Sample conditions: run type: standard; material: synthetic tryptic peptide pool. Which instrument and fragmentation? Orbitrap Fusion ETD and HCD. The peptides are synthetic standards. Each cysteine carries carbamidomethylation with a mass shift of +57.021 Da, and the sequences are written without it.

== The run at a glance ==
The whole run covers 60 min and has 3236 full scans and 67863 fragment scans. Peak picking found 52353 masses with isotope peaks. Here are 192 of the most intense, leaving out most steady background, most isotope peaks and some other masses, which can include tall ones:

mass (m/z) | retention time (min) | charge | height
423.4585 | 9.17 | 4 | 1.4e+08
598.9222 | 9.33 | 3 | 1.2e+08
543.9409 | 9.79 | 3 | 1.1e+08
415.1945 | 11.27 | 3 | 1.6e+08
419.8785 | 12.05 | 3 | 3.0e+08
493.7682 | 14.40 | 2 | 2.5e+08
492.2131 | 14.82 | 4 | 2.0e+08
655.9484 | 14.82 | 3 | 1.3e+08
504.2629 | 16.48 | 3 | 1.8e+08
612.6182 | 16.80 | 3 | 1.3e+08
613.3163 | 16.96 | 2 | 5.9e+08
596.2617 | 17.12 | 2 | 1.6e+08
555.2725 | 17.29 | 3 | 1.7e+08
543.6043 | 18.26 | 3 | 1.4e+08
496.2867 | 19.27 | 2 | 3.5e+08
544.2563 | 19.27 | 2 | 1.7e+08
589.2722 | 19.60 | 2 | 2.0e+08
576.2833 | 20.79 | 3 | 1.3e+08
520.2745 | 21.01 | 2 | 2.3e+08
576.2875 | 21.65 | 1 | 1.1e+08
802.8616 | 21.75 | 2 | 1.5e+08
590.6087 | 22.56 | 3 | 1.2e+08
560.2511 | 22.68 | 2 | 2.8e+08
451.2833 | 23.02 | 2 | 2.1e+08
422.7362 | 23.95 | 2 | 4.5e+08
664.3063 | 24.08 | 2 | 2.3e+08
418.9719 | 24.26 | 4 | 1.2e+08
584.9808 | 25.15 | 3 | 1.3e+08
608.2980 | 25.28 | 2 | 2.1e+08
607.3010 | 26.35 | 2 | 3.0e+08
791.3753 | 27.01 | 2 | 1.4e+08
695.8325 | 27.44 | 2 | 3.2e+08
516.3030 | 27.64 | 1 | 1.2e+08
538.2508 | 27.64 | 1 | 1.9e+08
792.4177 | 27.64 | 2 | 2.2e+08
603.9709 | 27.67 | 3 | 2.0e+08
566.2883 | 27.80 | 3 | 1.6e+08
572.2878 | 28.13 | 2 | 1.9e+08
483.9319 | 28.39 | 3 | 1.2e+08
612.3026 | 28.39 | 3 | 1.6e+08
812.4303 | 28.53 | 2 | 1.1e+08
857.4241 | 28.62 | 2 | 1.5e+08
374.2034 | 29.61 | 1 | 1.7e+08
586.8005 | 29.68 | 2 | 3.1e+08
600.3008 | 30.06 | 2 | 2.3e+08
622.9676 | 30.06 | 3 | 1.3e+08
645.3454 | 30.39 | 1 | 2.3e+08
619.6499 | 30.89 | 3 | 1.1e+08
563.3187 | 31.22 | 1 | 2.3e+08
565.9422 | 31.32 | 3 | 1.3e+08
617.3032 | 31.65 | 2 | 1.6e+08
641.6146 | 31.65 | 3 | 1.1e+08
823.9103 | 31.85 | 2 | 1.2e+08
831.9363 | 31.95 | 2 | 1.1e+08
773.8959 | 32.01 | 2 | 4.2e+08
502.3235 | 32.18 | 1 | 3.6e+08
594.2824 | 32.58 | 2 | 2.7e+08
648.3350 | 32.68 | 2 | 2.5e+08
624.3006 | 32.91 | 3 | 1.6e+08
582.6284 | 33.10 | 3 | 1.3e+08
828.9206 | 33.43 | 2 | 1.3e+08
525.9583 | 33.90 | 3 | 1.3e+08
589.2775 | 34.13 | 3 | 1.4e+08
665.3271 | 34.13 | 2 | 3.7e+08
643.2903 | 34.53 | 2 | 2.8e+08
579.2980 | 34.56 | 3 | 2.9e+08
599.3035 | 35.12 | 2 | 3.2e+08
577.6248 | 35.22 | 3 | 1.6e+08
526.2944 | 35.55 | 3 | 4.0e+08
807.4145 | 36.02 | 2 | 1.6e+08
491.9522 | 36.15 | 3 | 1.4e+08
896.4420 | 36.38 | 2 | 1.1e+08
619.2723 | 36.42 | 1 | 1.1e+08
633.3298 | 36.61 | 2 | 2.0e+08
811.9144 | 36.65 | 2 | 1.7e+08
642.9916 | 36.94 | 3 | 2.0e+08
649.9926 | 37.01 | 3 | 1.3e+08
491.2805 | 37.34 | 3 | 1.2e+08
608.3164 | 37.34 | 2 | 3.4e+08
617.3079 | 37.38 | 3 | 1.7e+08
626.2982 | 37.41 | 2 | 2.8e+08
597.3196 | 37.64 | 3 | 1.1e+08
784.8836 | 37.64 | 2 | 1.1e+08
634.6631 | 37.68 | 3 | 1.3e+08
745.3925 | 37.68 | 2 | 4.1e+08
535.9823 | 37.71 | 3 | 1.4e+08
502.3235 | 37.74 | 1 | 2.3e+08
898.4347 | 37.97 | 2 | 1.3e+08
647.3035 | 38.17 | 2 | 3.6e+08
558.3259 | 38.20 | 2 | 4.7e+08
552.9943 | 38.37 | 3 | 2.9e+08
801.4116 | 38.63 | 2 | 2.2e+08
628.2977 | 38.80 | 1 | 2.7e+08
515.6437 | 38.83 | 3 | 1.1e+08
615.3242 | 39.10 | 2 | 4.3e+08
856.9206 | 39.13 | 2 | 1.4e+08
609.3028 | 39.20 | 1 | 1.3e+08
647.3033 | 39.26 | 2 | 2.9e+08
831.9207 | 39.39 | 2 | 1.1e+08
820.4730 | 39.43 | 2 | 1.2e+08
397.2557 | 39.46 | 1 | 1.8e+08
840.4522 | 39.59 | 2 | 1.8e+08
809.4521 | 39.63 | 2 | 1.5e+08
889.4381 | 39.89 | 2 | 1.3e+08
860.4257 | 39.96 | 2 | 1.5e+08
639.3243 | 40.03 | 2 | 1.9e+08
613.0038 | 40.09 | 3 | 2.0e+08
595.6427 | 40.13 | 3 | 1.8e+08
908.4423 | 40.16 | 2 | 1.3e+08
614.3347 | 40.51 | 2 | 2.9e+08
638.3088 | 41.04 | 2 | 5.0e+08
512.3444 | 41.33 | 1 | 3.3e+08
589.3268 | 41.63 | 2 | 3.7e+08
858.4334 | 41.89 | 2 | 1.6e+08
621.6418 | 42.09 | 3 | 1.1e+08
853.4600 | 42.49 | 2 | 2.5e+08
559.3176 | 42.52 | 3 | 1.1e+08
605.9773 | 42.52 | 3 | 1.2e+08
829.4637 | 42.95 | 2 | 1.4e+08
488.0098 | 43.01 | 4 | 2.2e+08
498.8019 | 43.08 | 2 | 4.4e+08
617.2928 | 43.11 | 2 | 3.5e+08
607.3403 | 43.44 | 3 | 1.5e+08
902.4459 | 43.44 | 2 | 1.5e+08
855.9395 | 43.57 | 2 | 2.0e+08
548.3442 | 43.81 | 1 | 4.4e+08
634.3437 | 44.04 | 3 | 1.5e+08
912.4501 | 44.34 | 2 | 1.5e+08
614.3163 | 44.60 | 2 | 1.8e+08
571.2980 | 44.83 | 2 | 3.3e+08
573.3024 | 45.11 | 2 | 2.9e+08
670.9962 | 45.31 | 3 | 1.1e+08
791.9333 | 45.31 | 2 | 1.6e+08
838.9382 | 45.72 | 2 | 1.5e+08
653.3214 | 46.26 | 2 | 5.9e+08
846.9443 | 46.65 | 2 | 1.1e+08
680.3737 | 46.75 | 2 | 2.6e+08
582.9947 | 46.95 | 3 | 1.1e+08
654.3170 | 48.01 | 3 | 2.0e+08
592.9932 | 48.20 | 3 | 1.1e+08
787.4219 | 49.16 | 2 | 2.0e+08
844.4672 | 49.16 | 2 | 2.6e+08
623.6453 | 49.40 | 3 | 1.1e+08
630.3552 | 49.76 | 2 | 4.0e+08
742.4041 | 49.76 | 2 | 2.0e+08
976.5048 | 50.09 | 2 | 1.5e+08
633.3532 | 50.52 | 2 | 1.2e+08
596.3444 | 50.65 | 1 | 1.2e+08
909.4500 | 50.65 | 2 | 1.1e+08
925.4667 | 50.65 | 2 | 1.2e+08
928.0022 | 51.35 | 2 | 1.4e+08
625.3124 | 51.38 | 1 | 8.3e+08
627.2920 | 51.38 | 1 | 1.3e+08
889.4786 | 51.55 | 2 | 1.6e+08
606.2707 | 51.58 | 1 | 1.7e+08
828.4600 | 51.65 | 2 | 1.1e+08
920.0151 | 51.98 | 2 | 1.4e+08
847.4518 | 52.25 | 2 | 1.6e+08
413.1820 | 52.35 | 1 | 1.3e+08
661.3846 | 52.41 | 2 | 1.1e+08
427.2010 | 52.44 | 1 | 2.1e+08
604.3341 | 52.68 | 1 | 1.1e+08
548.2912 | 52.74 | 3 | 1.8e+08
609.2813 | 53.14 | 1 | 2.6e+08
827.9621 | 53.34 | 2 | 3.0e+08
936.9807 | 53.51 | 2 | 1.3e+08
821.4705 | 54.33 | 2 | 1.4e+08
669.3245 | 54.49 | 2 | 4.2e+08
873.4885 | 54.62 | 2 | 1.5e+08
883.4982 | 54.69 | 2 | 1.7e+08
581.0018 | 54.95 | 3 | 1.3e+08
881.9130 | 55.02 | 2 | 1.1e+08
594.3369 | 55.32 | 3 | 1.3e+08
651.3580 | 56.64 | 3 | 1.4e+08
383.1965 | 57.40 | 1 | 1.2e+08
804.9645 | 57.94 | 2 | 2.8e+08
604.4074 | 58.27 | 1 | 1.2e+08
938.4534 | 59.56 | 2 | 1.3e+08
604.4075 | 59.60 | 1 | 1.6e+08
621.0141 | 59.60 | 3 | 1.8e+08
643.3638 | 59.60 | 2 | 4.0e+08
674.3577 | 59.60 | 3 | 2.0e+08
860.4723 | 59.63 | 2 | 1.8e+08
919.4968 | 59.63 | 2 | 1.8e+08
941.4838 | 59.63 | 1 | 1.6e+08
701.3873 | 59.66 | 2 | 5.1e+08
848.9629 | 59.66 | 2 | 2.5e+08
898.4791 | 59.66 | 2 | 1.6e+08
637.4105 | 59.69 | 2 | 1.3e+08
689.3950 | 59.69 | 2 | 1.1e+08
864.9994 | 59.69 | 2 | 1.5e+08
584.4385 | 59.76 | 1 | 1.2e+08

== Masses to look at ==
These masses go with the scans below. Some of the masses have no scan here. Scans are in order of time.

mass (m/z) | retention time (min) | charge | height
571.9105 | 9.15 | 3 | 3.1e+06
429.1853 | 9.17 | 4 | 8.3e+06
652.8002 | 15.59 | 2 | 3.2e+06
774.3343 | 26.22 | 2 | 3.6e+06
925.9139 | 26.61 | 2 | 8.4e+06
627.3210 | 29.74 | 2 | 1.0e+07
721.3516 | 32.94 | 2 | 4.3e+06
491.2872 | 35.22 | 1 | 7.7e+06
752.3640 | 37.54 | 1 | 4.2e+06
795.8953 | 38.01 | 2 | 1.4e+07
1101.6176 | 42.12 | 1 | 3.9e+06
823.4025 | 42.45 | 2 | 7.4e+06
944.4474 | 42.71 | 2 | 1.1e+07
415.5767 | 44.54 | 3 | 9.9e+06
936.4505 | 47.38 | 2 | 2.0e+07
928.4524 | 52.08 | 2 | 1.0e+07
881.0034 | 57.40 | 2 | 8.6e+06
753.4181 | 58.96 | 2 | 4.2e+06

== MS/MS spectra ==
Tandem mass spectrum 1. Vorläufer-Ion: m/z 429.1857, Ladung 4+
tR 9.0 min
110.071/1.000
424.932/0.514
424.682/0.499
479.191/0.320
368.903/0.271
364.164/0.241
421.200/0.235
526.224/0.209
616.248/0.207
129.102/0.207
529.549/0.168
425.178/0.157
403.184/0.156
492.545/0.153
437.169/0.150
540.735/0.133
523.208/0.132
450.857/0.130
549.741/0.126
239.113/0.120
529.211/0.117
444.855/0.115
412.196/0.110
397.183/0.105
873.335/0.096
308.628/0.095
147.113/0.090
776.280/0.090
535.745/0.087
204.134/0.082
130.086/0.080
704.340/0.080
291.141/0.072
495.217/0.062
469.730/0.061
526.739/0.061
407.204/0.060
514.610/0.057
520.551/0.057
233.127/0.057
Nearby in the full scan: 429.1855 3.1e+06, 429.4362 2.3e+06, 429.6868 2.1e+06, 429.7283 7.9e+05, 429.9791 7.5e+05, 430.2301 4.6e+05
ID: HTGERPYPCHDCGK (confidence 0.99)
Ions assigned:
110.071/1.000 = immonium H
424.932/0.514 = parent-NH3++++
424.682/0.499 = parent-H2O++++
479.191/0.320 = y4
368.903/0.271 = none
364.164/0.241 = y3
421.200/0.235 = b7++
526.224/0.209 = y13+++
616.248/0.207 = y5
129.102/0.207 = y1-H2O
529.549/0.168 = none
425.178/0.157 = b4
403.184/0.156 = none
492.545/0.153 = y12+++
437.169/0.150 = y7++
540.735/0.133 = b9-H2O++
523.208/0.132 = b13+++
450.857/0.130 = b11+++
549.741/0.126 = b9++
239.113/0.120 = b2
529.211/0.117 = none
444.855/0.115 = none
412.196/0.110 = b7-H2O++
397.183/0.105 = a4
873.335/0.096 = y7
308.628/0.095 = y5++
147.113/0.090 = y1
776.280/0.090 = y6
535.745/0.087 = none
204.134/0.082 = y2
130.086/0.080 = y1-NH3
704.340/0.080 = none
291.141/0.072 = b5++
495.217/0.062 = none
469.730/0.061 = b8++
526.739/0.061 = none
407.204/0.060 = none
514.610/0.057 = none
520.551/0.057 = none
233.127/0.057 = none

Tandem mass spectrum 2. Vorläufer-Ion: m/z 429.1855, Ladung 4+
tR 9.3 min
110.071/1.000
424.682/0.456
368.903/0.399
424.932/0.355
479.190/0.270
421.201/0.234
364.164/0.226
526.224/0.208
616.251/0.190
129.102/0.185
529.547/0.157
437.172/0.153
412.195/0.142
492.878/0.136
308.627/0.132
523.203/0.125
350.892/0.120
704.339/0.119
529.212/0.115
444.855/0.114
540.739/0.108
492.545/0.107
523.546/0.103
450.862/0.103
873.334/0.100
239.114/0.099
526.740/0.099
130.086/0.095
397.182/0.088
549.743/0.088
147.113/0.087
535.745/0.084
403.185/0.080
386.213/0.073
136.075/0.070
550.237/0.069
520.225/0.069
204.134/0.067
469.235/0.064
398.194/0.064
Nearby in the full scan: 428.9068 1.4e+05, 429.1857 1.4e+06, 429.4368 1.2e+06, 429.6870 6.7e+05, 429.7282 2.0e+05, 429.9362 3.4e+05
The same precursor as scan 1 and at about the same time. The peaks in common include that scan's y3, y4, y5, y5++, y7, y7++, y12+++ and y13+++.
ID: HTGERPYPCHDCGK (confidence 0.99)
Ions assigned:
110.071/1.000 = immonium H
424.682/0.456 = parent-H2O++++
368.903/0.399 = none
424.932/0.355 = parent-NH3++++
479.190/0.270 = y4
421.201/0.234 = b7++
364.164/0.226 = y3
526.224/0.208 = y13+++
616.251/0.190 = y5
129.102/0.185 = y1-H2O
529.547/0.157 = none
437.172/0.153 = y7++
412.195/0.142 = b7-H2O++
492.878/0.136 = y12+++ isotope
308.627/0.132 = y5++
523.203/0.125 = b13+++
350.892/0.120 = none
704.339/0.119 = none
529.212/0.115 = none
444.855/0.114 = none
540.739/0.108 = b9-H2O++
492.545/0.107 = y12+++
523.546/0.103 = b13+++ isotope
450.862/0.103 = b11+++
873.334/0.100 = y7
239.114/0.099 = b2
526.740/0.099 = none
130.086/0.095 = y1-NH3
397.182/0.088 = none
549.743/0.088 = b9++
147.113/0.087 = y1
535.745/0.084 = none
403.185/0.080 = none
386.213/0.073 = none
136.075/0.070 = immonium Y
550.237/0.069 = b9++ isotope
520.225/0.069 = none
204.134/0.067 = y2
469.235/0.064 = none
398.194/0.064 = none

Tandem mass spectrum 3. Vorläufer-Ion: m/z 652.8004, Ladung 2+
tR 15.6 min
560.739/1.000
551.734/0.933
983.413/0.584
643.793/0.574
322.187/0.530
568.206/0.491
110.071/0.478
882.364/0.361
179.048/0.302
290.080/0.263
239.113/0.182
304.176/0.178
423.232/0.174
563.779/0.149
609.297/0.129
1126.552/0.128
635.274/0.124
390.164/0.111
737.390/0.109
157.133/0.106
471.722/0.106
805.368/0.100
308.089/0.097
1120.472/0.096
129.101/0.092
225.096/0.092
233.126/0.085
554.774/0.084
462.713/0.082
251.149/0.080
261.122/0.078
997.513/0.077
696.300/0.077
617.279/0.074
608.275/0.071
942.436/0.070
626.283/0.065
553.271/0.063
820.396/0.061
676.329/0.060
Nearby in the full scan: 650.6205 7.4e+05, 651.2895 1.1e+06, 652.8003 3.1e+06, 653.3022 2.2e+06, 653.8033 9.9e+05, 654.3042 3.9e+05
ID: ALHTADKPYEC (confidence 0.80) / ALHTGEKPYEC (confidence 0.10)
Ions assigned (first sequence):
560.739/1.000 = y9++
551.734/0.933 = y9-H2O++
983.413/0.584 = y8
643.793/0.574 = parent-H2O++
322.187/0.530 = b3
568.206/0.491 = y4
110.071/0.478 = immonium H
882.364/0.361 = y7
179.048/0.302 = y1
290.080/0.263 = y2-H2O
239.113/0.182 = internal HT
304.176/0.178 = b3-H2O
423.232/0.174 = b4
563.779/0.149 = b10++
609.297/0.129 = b6
1126.552/0.128 = b10
635.274/0.124 = none
390.164/0.111 = internal PYE
737.390/0.109 = b7
157.133/0.106 = a2
471.722/0.106 = none
805.368/0.100 = none
308.089/0.097 = y2
1120.472/0.096 = y9
129.101/0.092 = none
225.096/0.092 = none
233.126/0.085 = internal PY-CO
554.774/0.084 = b10-H2O++
462.713/0.082 = none
251.149/0.080 = internal LH
261.122/0.078 = internal PY
997.513/0.077 = b9
696.300/0.077 = y5
617.279/0.074 = y10++
608.275/0.071 = y10-H2O++
942.436/0.070 = none
626.283/0.065 = none
553.271/0.063 = none
820.396/0.061 = none
676.329/0.060 = none

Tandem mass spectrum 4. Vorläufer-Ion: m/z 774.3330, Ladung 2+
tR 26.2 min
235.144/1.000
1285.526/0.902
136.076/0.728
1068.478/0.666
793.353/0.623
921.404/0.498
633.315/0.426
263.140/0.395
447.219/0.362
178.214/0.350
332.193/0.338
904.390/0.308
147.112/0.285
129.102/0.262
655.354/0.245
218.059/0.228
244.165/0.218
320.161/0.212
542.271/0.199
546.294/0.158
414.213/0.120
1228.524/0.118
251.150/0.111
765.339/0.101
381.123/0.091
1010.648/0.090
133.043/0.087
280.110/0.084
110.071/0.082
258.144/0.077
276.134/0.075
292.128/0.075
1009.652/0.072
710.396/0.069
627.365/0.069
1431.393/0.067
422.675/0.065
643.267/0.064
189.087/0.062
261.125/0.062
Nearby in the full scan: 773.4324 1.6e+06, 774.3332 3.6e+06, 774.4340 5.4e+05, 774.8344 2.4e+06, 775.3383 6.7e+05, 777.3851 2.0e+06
ID: VYGCFQCSVDGQK (confidence 0.99)
Ions assigned:
235.144/1.000 = a2
1285.526/0.902 = y11
136.076/0.728 = immonium Y
1068.478/0.666 = y9
793.353/0.623 = y7
921.404/0.498 = y8
633.315/0.426 = y6
263.140/0.395 = b2
447.219/0.362 = y4
178.214/0.350 = none
332.193/0.338 = y3
904.390/0.308 = y8-NH3
147.112/0.285 = y1
129.102/0.262 = y1-H2O
655.354/0.245 = none
218.059/0.228 = internal GC
244.165/0.218 = none
320.161/0.212 = b3
542.271/0.199 = none
546.294/0.158 = y5
414.213/0.120 = none
1228.524/0.118 = y10
251.150/0.111 = none
765.339/0.101 = parent-H2O++
381.123/0.091 = internal YGC
1010.648/0.090 = none
133.043/0.087 = immonium C(cam)
280.110/0.084 = none
110.071/0.082 = none
258.144/0.077 = y2-NH3
276.134/0.075 = internal FQ
292.128/0.075 = none
1009.652/0.072 = none
710.396/0.069 = none
627.365/0.069 = none
1431.393/0.067 = none
422.675/0.065 = none
643.267/0.064 = y11++
189.087/0.062 = none
261.125/0.062 = none

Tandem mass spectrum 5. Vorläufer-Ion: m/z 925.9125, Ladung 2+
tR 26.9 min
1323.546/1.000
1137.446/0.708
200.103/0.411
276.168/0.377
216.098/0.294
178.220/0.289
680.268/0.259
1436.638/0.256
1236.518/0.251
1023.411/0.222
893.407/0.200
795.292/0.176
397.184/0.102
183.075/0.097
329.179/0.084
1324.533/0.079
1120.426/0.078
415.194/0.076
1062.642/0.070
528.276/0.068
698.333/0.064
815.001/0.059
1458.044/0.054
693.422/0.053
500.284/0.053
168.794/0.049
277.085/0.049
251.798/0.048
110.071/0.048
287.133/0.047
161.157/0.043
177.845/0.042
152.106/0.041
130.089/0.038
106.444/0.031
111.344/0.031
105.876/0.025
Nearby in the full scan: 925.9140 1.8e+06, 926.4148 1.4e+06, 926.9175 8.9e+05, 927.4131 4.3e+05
ID: AQSQISVNVEDCEDTR (confidence 0.99)
Ions assigned:
1323.546/1.000 = y11
1137.446/0.708 = y9
200.103/0.411 = b2
276.168/0.377 = y2
216.098/0.294 = internal QS
178.220/0.289 = none
680.268/0.259 = y5
1436.638/0.256 = y12
1236.518/0.251 = y10
1023.411/0.222 = y8
893.407/0.200 = none
795.292/0.176 = y6
397.184/0.102 = b4-H2O
183.075/0.097 = b2-NH3
329.179/0.084 = internal SQI
1324.533/0.079 = y11 isotope
1120.426/0.078 = y9-NH3
415.194/0.076 = b4
1062.642/0.070 = none
528.276/0.068 = b5
698.333/0.064 = none
815.001/0.059 = none
1458.044/0.054 = none
693.422/0.053 = none
500.284/0.053 = a5
168.794/0.049 = none
277.085/0.049 = none
251.798/0.048 = none
110.071/0.048 = none
287.133/0.047 = b3
161.157/0.043 = none
177.845/0.042 = none
152.106/0.041 = none
130.089/0.038 = none
106.444/0.031 = none
111.344/0.031 = none
105.876/0.025 = none

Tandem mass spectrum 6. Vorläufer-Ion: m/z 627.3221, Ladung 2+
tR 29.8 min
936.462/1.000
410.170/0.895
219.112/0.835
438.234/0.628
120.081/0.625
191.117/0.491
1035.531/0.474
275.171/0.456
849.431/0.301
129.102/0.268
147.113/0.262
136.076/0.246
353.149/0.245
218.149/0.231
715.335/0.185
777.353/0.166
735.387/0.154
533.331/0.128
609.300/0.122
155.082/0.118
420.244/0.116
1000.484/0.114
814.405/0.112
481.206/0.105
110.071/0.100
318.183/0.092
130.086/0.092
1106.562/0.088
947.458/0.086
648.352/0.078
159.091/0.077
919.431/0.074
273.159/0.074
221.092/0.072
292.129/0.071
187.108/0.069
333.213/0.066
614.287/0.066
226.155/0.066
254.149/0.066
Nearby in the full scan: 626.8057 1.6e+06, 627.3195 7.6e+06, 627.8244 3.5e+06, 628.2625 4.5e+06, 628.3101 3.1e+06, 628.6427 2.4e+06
ID: FAVSNSDLSSVK (confidence 0.99)
Ions assigned:
936.462/1.000 = y9
410.170/0.895 = none
219.112/0.835 = b2
438.234/0.628 = none
120.081/0.625 = immonium F
191.117/0.491 = a2
1035.531/0.474 = y10
275.171/0.456 = none
849.431/0.301 = y8
129.102/0.268 = y1-H2O
147.113/0.262 = y1
136.076/0.246 = none
353.149/0.245 = none
218.149/0.231 = none
715.335/0.185 = none
777.353/0.166 = none
735.387/0.154 = y7
533.331/0.128 = y5
609.300/0.122 = none
155.082/0.118 = none
420.244/0.116 = y4
1000.484/0.114 = none
814.405/0.112 = none
481.206/0.105 = none
110.071/0.100 = none
318.183/0.092 = b3
130.086/0.092 = y1-NH3
1106.562/0.088 = y11
947.458/0.086 = none
648.352/0.078 = y6
159.091/0.077 = none
919.431/0.074 = y9-NH3
273.159/0.074 = none
221.092/0.072 = none
292.129/0.071 = none
187.108/0.069 = internal VS
333.213/0.066 = y3
614.287/0.066 = none
226.155/0.066 = none
254.149/0.066 = none

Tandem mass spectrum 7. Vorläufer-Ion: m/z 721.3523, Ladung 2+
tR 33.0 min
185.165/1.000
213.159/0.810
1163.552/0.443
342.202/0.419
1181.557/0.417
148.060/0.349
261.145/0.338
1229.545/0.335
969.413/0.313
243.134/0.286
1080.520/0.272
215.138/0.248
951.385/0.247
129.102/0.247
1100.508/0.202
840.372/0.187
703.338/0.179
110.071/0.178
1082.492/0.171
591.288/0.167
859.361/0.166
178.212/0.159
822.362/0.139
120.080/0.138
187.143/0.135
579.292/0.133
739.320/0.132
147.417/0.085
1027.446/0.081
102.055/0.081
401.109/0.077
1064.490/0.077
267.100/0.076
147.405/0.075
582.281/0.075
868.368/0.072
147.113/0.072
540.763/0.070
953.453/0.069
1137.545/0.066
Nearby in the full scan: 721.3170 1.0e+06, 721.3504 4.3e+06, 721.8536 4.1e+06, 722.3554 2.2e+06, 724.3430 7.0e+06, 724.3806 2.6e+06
ID: VLELQAHCETLE (confidence 0.99)
Ions assigned:
185.165/1.000 = a2
213.159/0.810 = b2
1163.552/0.443 = b10-H2O
342.202/0.419 = b3
1181.557/0.417 = b10
148.060/0.349 = y1
261.145/0.338 = y2
1229.545/0.335 = y10
969.413/0.313 = y8-H2O
243.134/0.286 = y2-H2O
1080.520/0.272 = b9
215.138/0.248 = internal TL
951.385/0.247 = none
129.102/0.247 = none
1100.508/0.202 = y9
840.372/0.187 = none
703.338/0.179 = none
110.071/0.178 = immonium H
1082.492/0.171 = y9-H2O
591.288/0.167 = b10++
859.361/0.166 = y7
178.212/0.159 = none
822.362/0.139 = none
120.080/0.138 = none
187.143/0.135 = internal TL-CO
579.292/0.133 = none
739.320/0.132 = none
147.417/0.085 = none
1027.446/0.081 = none
102.055/0.081 = immonium E
401.109/0.077 = none
1064.490/0.077 = none
267.100/0.076 = none
147.405/0.075 = none
582.281/0.075 = b10-H2O++
868.368/0.072 = none
147.113/0.072 = none
540.763/0.070 = b9++
953.453/0.069 = none
1137.545/0.066 = none

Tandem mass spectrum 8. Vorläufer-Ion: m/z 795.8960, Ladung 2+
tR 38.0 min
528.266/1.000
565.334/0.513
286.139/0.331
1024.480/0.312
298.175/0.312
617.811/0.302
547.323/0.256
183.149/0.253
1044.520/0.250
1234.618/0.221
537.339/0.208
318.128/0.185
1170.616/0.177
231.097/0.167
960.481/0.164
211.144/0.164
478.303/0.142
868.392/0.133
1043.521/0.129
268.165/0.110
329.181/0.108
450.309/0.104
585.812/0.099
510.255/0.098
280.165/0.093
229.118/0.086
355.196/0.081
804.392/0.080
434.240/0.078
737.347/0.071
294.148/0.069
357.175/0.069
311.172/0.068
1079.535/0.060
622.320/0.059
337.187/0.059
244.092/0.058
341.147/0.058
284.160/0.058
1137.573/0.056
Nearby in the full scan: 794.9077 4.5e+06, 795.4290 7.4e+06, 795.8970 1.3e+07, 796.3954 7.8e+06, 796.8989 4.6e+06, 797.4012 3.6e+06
ID: LDGAPIGVMDQSLM(+15.99)K (confidence 0.99)
Ions assigned:
528.266/1.000 = none
565.334/0.513 = none
286.139/0.331 = b3
1024.480/0.312 = y9
298.175/0.312 = none
617.811/0.302 = y11++
547.323/0.256 = none
183.149/0.253 = none
1044.520/0.250 = none
1234.618/0.221 = y11
537.339/0.208 = none
318.128/0.185 = none
1170.616/0.177 = y11-CH4SO
231.097/0.167 = none
960.481/0.164 = y9-CH4SO
211.144/0.164 = none
478.303/0.142 = none
868.392/0.133 = y7
1043.521/0.129 = none
268.165/0.110 = internal PIG
329.181/0.108 = a4
450.309/0.104 = none
585.812/0.099 = y11-CH4SO++
510.255/0.098 = none
280.165/0.093 = none
229.118/0.086 = b2
355.196/0.081 = none
804.392/0.080 = y7-CH4SO
434.240/0.078 = none
737.347/0.071 = y6
294.148/0.069 = y2
357.175/0.069 = b4
311.172/0.068 = none
1079.535/0.060 = none
622.320/0.059 = y5
337.187/0.059 = none
244.092/0.058 = internal DGA
341.147/0.058 = internal DGAP
284.160/0.058 = none
1137.573/0.056 = y10

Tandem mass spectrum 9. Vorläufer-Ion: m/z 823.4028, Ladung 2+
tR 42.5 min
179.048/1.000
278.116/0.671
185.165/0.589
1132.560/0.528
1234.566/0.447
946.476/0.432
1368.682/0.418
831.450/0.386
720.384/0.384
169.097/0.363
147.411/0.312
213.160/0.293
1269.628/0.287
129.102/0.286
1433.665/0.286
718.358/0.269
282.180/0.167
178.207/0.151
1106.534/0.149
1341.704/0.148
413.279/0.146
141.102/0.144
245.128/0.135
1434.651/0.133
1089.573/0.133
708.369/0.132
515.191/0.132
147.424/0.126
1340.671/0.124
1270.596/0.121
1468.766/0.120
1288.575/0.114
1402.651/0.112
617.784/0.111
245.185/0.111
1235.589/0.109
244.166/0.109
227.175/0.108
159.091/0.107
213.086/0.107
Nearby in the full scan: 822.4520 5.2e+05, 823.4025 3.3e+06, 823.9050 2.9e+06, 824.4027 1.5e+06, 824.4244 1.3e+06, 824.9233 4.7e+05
ID: VLDDAWDLRGAGVVC (confidence 0.99)
Ions assigned:
179.048/1.000 = y1
278.116/0.671 = y2
185.165/0.589 = a2
1132.560/0.528 = y10
1234.566/0.447 = none
946.476/0.432 = y9
1368.682/0.418 = b13
831.450/0.386 = y8
720.384/0.384 = none
169.097/0.363 = none
147.411/0.312 = none
213.160/0.293 = b2
1269.628/0.287 = b12
129.102/0.286 = none
1433.665/0.286 = y13
718.358/0.269 = y7
282.180/0.167 = none
178.207/0.151 = none
1106.534/0.149 = none
1341.704/0.148 = none
413.279/0.146 = none
141.102/0.144 = none
245.128/0.135 = none
1434.651/0.133 = y13 isotope
1089.573/0.133 = none
708.369/0.132 = none
515.191/0.132 = none
147.424/0.126 = none
1340.671/0.124 = none
1270.596/0.121 = none
1468.766/0.120 = none
1288.575/0.114 = none
1402.651/0.112 = none
617.784/0.111 = none
245.185/0.111 = none
1235.589/0.109 = none
244.166/0.109 = none
227.175/0.108 = none
159.091/0.107 = immonium W
213.086/0.107 = none

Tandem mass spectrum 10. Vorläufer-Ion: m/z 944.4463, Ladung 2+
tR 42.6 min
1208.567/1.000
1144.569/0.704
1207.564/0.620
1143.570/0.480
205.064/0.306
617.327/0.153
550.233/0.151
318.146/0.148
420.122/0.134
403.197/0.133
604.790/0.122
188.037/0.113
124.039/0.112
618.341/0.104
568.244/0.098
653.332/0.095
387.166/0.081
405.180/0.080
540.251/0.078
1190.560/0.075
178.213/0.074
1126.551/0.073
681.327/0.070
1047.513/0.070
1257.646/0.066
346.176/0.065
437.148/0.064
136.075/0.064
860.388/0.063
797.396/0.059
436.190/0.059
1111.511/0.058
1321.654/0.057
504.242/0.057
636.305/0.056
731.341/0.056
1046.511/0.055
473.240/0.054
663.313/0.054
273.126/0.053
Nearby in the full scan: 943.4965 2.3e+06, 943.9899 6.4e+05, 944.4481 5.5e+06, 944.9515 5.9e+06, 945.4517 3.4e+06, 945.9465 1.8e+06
ID: GM(+15.99)LSYIPPEM(+15.99)FLESNK (confidence 0.90)
Ions assigned:
1208.567/1.000 = none
1144.569/0.704 = none
1207.564/0.620 = y10
1143.570/0.480 = y10-CH4SO
205.064/0.306 = b2
617.327/0.153 = b6-CH4SO
550.233/0.151 = b5-H2O
318.146/0.148 = b3
420.122/0.134 = none
403.197/0.133 = none
604.790/0.122 = none
188.037/0.113 = none
124.039/0.112 = none
618.341/0.104 = b6-CH4SO isotope
568.244/0.098 = b5
653.332/0.095 = a6
387.166/0.081 = b4-H2O
405.180/0.080 = b4
540.251/0.078 = a5
1190.560/0.075 = none
178.213/0.074 = none
1126.551/0.073 = none
681.327/0.070 = b6
1047.513/0.070 = y9-CH4SO isotope
1257.646/0.066 = none
346.176/0.065 = none
437.148/0.064 = none
136.075/0.064 = immonium Y
860.388/0.063 = none
797.396/0.059 = none
436.190/0.059 = none
1111.511/0.058 = none
1321.654/0.057 = none
504.242/0.057 = b5-CH4SO
636.305/0.056 = none
731.341/0.056 = internal PPEM(+15.99)FL
1046.511/0.055 = y9-CH4SO
473.240/0.054 = none
663.313/0.054 = b6-H2O
273.126/0.053 = none

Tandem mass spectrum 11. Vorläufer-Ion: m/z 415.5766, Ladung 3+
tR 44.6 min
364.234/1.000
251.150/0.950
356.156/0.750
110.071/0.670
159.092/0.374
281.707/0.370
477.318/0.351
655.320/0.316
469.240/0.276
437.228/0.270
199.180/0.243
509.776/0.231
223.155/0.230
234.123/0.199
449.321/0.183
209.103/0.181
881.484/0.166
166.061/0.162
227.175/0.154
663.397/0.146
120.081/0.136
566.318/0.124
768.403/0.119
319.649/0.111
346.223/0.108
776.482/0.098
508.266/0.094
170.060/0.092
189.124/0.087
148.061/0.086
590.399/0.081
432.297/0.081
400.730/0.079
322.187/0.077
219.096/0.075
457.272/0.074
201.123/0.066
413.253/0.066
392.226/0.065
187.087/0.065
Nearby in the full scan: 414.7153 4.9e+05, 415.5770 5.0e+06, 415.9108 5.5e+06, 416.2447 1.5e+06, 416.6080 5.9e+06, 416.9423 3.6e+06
ID: LLHLIWIHAE (confidence 0.99)
Ions assigned:
364.234/1.000 = b3
251.150/0.950 = internal LH
356.156/0.750 = y3
110.071/0.670 = immonium H
159.092/0.374 = immonium W
281.707/0.370 = none
477.318/0.351 = b4
655.320/0.316 = y5
469.240/0.276 = y4
437.228/0.270 = internal WIH
199.180/0.243 = a2
509.776/0.231 = y8++
223.155/0.230 = internal LH-CO
234.123/0.199 = none
449.321/0.183 = a4
209.103/0.181 = internal HA
881.484/0.166 = y7
166.061/0.162 = none
227.175/0.154 = b2
663.397/0.146 = none
120.081/0.136 = none
566.318/0.124 = y9++
768.403/0.119 = y6
319.649/0.111 = none
346.223/0.108 = b3-H2O
776.482/0.098 = b6
508.266/0.094 = internal WIHA
170.060/0.092 = none
189.124/0.087 = none
148.061/0.086 = y1
590.399/0.081 = b5
432.297/0.081 = none
400.730/0.079 = none
322.187/0.077 = internal IHA
219.096/0.075 = y2
457.272/0.074 = none
201.123/0.066 = none
413.253/0.066 = internal LIW
392.226/0.065 = none
187.087/0.065 = none

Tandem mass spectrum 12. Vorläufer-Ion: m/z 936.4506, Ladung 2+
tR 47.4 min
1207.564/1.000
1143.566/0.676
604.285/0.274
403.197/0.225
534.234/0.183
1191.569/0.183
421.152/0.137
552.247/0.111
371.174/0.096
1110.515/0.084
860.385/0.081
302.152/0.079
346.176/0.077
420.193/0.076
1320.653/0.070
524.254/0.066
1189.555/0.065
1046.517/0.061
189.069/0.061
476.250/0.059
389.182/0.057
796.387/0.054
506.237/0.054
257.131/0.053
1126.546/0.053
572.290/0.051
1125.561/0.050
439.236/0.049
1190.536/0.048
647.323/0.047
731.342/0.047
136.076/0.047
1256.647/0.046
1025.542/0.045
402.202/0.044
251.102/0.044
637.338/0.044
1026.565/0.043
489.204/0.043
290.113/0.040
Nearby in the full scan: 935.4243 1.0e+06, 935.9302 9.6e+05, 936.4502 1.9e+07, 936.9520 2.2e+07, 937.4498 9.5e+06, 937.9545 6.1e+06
Compared with scan 10, this peptide measures about 15.99 Da lighter. Shared peaks include scan 10's y10. Shifted by that mass: scan 10's b2 to 189.069, b3 to 302.152, b4 to 389.182, b5 to 552.247.
ID: GMLSYIPPEM(+15.99)FLESNK (confidence 0.90)
Ions assigned:
1207.564/1.000 = y10
1143.566/0.676 = y10-CH4SO
604.285/0.274 = y10++
403.197/0.225 = none
534.234/0.183 = b5-H2O
1191.569/0.183 = none
421.152/0.137 = none
552.247/0.111 = b5
371.174/0.096 = b4-H2O
1110.515/0.084 = y9
860.385/0.081 = none
302.152/0.079 = b3
346.176/0.077 = none
420.193/0.076 = none
1320.653/0.070 = y11
524.254/0.066 = a5
1189.555/0.065 = y10-H2O
1046.517/0.061 = y9-CH4SO
189.069/0.061 = b2
476.250/0.059 = none
389.182/0.057 = b4
796.387/0.054 = none
506.237/0.054 = none
257.131/0.053 = none
1126.546/0.053 = none
572.290/0.051 = y10-CH4SO++
1125.561/0.050 = none
439.236/0.049 = none
1190.536/0.048 = y10-NH3
647.323/0.047 = b6-H2O
731.342/0.047 = internal PPEM(+15.99)FL
136.076/0.047 = immonium Y
1256.647/0.046 = y11-CH4SO
1025.542/0.045 = none
402.202/0.044 = none
251.102/0.044 = internal SY
637.338/0.044 = none
1026.565/0.043 = none
489.204/0.043 = none
290.113/0.040 = none

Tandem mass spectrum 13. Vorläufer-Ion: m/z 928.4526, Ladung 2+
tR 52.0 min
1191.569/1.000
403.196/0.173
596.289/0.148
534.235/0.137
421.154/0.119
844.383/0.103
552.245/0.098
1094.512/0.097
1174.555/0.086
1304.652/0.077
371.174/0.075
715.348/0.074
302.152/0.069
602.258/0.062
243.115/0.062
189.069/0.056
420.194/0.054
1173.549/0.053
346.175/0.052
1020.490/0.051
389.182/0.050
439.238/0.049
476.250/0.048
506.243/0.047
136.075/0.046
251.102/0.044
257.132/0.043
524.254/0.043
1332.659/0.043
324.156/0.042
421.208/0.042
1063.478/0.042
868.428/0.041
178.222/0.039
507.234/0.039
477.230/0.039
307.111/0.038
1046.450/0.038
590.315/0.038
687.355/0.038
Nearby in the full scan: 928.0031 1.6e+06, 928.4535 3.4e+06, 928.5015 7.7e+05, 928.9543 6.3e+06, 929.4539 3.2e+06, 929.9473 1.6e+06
Relative to scan 12, the neutral mass is about 16.00 Da lighter. The peaks in common include scan 12's b2, b3, b4 and b5. Shifted by that mass, divided by the ion's charge: that scan's y9 to 1094.512, y10 to 1191.569, y10++ to 596.289, y11 to 1304.652.
ID: GMLSYIPPEMFLESNK (confidence 0.99)
Ions assigned:
1191.569/1.000 = y10
403.196/0.173 = none
596.289/0.148 = y10++
534.235/0.137 = b5-H2O
421.154/0.119 = none
844.383/0.103 = none
552.245/0.098 = b5
1094.512/0.097 = y9
1174.555/0.086 = y10-NH3
1304.652/0.077 = y11
371.174/0.075 = b4-H2O
715.348/0.074 = internal PPEMFL
302.152/0.069 = b3
602.258/0.062 = internal PPEMF
243.115/0.062 = none
189.069/0.056 = b2
420.194/0.054 = none
1173.549/0.053 = y10-H2O
346.175/0.052 = none
1020.490/0.051 = none
389.182/0.050 = b4
439.238/0.049 = none
476.250/0.048 = none
506.243/0.047 = none
136.075/0.046 = immonium Y
251.102/0.044 = internal SY
257.132/0.043 = none
524.254/0.043 = a5
1332.659/0.043 = none
324.156/0.042 = internal PPE
421.208/0.042 = none
1063.478/0.042 = none
868.428/0.041 = y7
178.222/0.039 = none
507.234/0.039 = none
477.230/0.039 = y4
307.111/0.038 = none
1046.450/0.038 = none
590.315/0.038 = y5
687.355/0.038 = none

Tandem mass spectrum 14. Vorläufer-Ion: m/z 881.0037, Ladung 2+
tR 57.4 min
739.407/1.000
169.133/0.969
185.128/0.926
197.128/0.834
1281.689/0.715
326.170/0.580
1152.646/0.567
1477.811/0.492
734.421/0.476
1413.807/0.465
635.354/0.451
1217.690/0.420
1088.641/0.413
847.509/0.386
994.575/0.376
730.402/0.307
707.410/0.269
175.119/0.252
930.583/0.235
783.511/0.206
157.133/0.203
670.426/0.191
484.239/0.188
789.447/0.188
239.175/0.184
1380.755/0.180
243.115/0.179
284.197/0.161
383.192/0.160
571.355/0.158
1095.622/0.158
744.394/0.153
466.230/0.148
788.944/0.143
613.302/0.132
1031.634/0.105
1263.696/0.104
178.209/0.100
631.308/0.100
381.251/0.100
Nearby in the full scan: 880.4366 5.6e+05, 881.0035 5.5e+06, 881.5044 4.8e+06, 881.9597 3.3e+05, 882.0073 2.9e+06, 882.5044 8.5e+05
ID: LAVPVEGTFLVTM(+15.99)LVR (confidence 0.99)
Ions assigned:
739.407/1.000 = y13++
169.133/0.969 = internal VP-CO
185.128/0.926 = b2
197.128/0.834 = internal VP
1281.689/0.715 = y11
326.170/0.580 = internal PVE
1152.646/0.567 = y10
1477.811/0.492 = y13
734.421/0.476 = y6
1413.807/0.465 = y13-CH4SO
635.354/0.451 = y5
1217.690/0.420 = y11-CH4SO
1088.641/0.413 = y10-CH4SO
847.509/0.386 = y7
994.575/0.376 = y8
730.402/0.307 = y13-H2O++
707.410/0.269 = y13-CH4SO++
175.119/0.252 = y1
930.583/0.235 = y8-CH4SO
783.511/0.206 = y7-CH4SO
157.133/0.203 = a2
670.426/0.191 = y6-CH4SO
484.239/0.188 = internal PVEGT
789.447/0.188 = y14++ isotope
239.175/0.184 = none
1380.755/0.180 = y12
243.115/0.179 = none
284.197/0.161 = b3
383.192/0.160 = internal PVEG
571.355/0.158 = y5-CH4SO
1095.622/0.158 = y9
744.394/0.153 = none
466.230/0.148 = none
788.944/0.143 = y14++
613.302/0.132 = none
1031.634/0.105 = y9-CH4SO
1263.696/0.104 = none
178.209/0.100 = none
631.308/0.100 = internal PVEGTF
381.251/0.100 = b4

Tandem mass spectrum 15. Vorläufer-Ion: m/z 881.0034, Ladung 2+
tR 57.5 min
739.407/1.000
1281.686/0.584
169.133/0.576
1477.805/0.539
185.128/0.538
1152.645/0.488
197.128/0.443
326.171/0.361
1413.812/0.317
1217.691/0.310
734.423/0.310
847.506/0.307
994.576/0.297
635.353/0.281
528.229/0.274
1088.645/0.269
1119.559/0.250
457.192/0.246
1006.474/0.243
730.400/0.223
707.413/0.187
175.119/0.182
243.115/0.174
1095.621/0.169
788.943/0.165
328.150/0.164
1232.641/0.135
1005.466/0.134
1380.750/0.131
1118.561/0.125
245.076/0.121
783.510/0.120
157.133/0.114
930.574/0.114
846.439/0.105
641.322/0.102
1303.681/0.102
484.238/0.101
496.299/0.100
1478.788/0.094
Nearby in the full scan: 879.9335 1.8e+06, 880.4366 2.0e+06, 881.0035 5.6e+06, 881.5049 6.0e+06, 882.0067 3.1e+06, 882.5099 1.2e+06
Same precursor as scan 14 and at about the same time. Recurring here: that scan's y8, y9, y10, y11, y12, y13, y13++ and y14++.
ID: LAVPVEGTFLVTM(+15.99)LVR (confidence 0.99)
Ions assigned:
739.407/1.000 = y13++
1281.686/0.584 = y11
169.133/0.576 = internal VP-CO
1477.805/0.539 = y13
185.128/0.538 = b2
1152.645/0.488 = y10
197.128/0.443 = internal VP
326.171/0.361 = internal PVE
1413.812/0.317 = y13-CH4SO
1217.691/0.310 = y11-CH4SO
734.423/0.310 = y6
847.506/0.307 = y7
994.576/0.297 = y8
635.353/0.281 = y5
528.229/0.274 = none
1088.645/0.269 = y10-CH4SO
1119.559/0.250 = none
457.192/0.246 = none
1006.474/0.243 = none
730.400/0.223 = y13-H2O++
707.413/0.187 = y13-CH4SO++
175.119/0.182 = y1
243.115/0.174 = none
1095.621/0.169 = y9
788.943/0.165 = y14++
328.150/0.164 = none
1232.641/0.135 = none
1005.466/0.134 = none
1380.750/0.131 = y12
1118.561/0.125 = none
245.076/0.121 = none
783.510/0.120 = y7-CH4SO
157.133/0.114 = a2
930.574/0.114 = y8-CH4SO
846.439/0.105 = none
641.322/0.102 = none
1303.681/0.102 = none
484.238/0.101 = internal PVEGT
496.299/0.100 = none
1478.788/0.094 = y13 isotope

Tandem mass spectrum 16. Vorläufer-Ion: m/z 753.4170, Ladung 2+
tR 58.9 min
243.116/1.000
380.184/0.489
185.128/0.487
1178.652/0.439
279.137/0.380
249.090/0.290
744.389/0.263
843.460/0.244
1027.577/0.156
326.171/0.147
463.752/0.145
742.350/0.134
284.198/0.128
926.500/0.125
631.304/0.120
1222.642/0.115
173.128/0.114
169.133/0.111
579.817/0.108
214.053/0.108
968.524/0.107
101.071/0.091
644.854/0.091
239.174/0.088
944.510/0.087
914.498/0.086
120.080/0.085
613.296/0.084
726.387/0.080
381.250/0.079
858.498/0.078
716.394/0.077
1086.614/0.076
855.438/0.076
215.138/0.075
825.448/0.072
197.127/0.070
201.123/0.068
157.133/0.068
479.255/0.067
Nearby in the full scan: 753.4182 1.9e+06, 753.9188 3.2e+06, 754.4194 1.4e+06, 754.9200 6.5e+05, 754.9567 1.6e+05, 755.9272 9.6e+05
Compared with scan 15, this peptide measures about 255.17 Da lighter. The peaks in common include scan 15's b2. Shifted by that mass: that scan's y5 to 380.184 (y3 here), y6 to 479.255 (y4 here), y13 to 1222.642 (y11 here).
ID: LAVPVEGTFLVTM(+15.99)L (confidence 0.99)
Ions assigned:
243.116/1.000 = none
380.184/0.489 = y3
185.128/0.487 = b2
1178.652/0.439 = none
279.137/0.380 = y2
249.090/0.290 = none
744.389/0.263 = none
843.460/0.244 = none
1027.577/0.156 = b10
326.171/0.147 = internal PVE
463.752/0.145 = none
742.350/0.134 = none
284.198/0.128 = b3
926.500/0.125 = none
631.304/0.120 = internal PVEGTF
1222.642/0.115 = y11
173.128/0.114 = none
169.133/0.111 = none
579.817/0.108 = none
214.053/0.108 = none
968.524/0.107 = none
101.071/0.091 = none
644.854/0.091 = none
239.174/0.088 = none
944.510/0.087 = none
914.498/0.086 = b9
120.080/0.085 = immonium F
613.296/0.084 = none
726.387/0.080 = none
381.250/0.079 = b4
858.498/0.078 = none
716.394/0.077 = none
1086.614/0.076 = none
855.438/0.076 = none
215.138/0.075 = y2-CH4SO
825.448/0.072 = none
197.127/0.070 = none
201.123/0.068 = none
157.133/0.068 = a2
479.255/0.067 = y4

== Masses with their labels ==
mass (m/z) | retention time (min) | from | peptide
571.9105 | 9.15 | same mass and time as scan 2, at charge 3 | HTGERPYPCHDCGK
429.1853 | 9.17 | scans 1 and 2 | HTGERPYPCHDCGK
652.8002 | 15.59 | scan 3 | ALHTADKPYEC (uncertain)
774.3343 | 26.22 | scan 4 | VYGCFQCSVDGQK
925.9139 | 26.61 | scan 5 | AQSQISVNVEDCEDTR
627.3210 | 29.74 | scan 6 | FAVSNSDLSSVK
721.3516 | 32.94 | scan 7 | VLELQAHCETLE
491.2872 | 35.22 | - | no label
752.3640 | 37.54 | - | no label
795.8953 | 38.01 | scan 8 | LDGAPIGVMDQSLM(+15.99)K
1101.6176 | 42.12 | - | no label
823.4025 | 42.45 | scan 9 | VLDDAWDLRGAGVVC
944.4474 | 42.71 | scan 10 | GM(+15.99)LSYIPPEM(+15.99)FLESNK
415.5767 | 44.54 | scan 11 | LLHLIWIHAE
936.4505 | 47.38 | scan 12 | GMLSYIPPEM(+15.99)FLESNK
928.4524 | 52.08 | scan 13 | GMLSYIPPEMFLESNK
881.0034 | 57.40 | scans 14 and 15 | LAVPVEGTFLVTM(+15.99)LVR
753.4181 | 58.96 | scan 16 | LAVPVEGTFLVTM(+15.99)L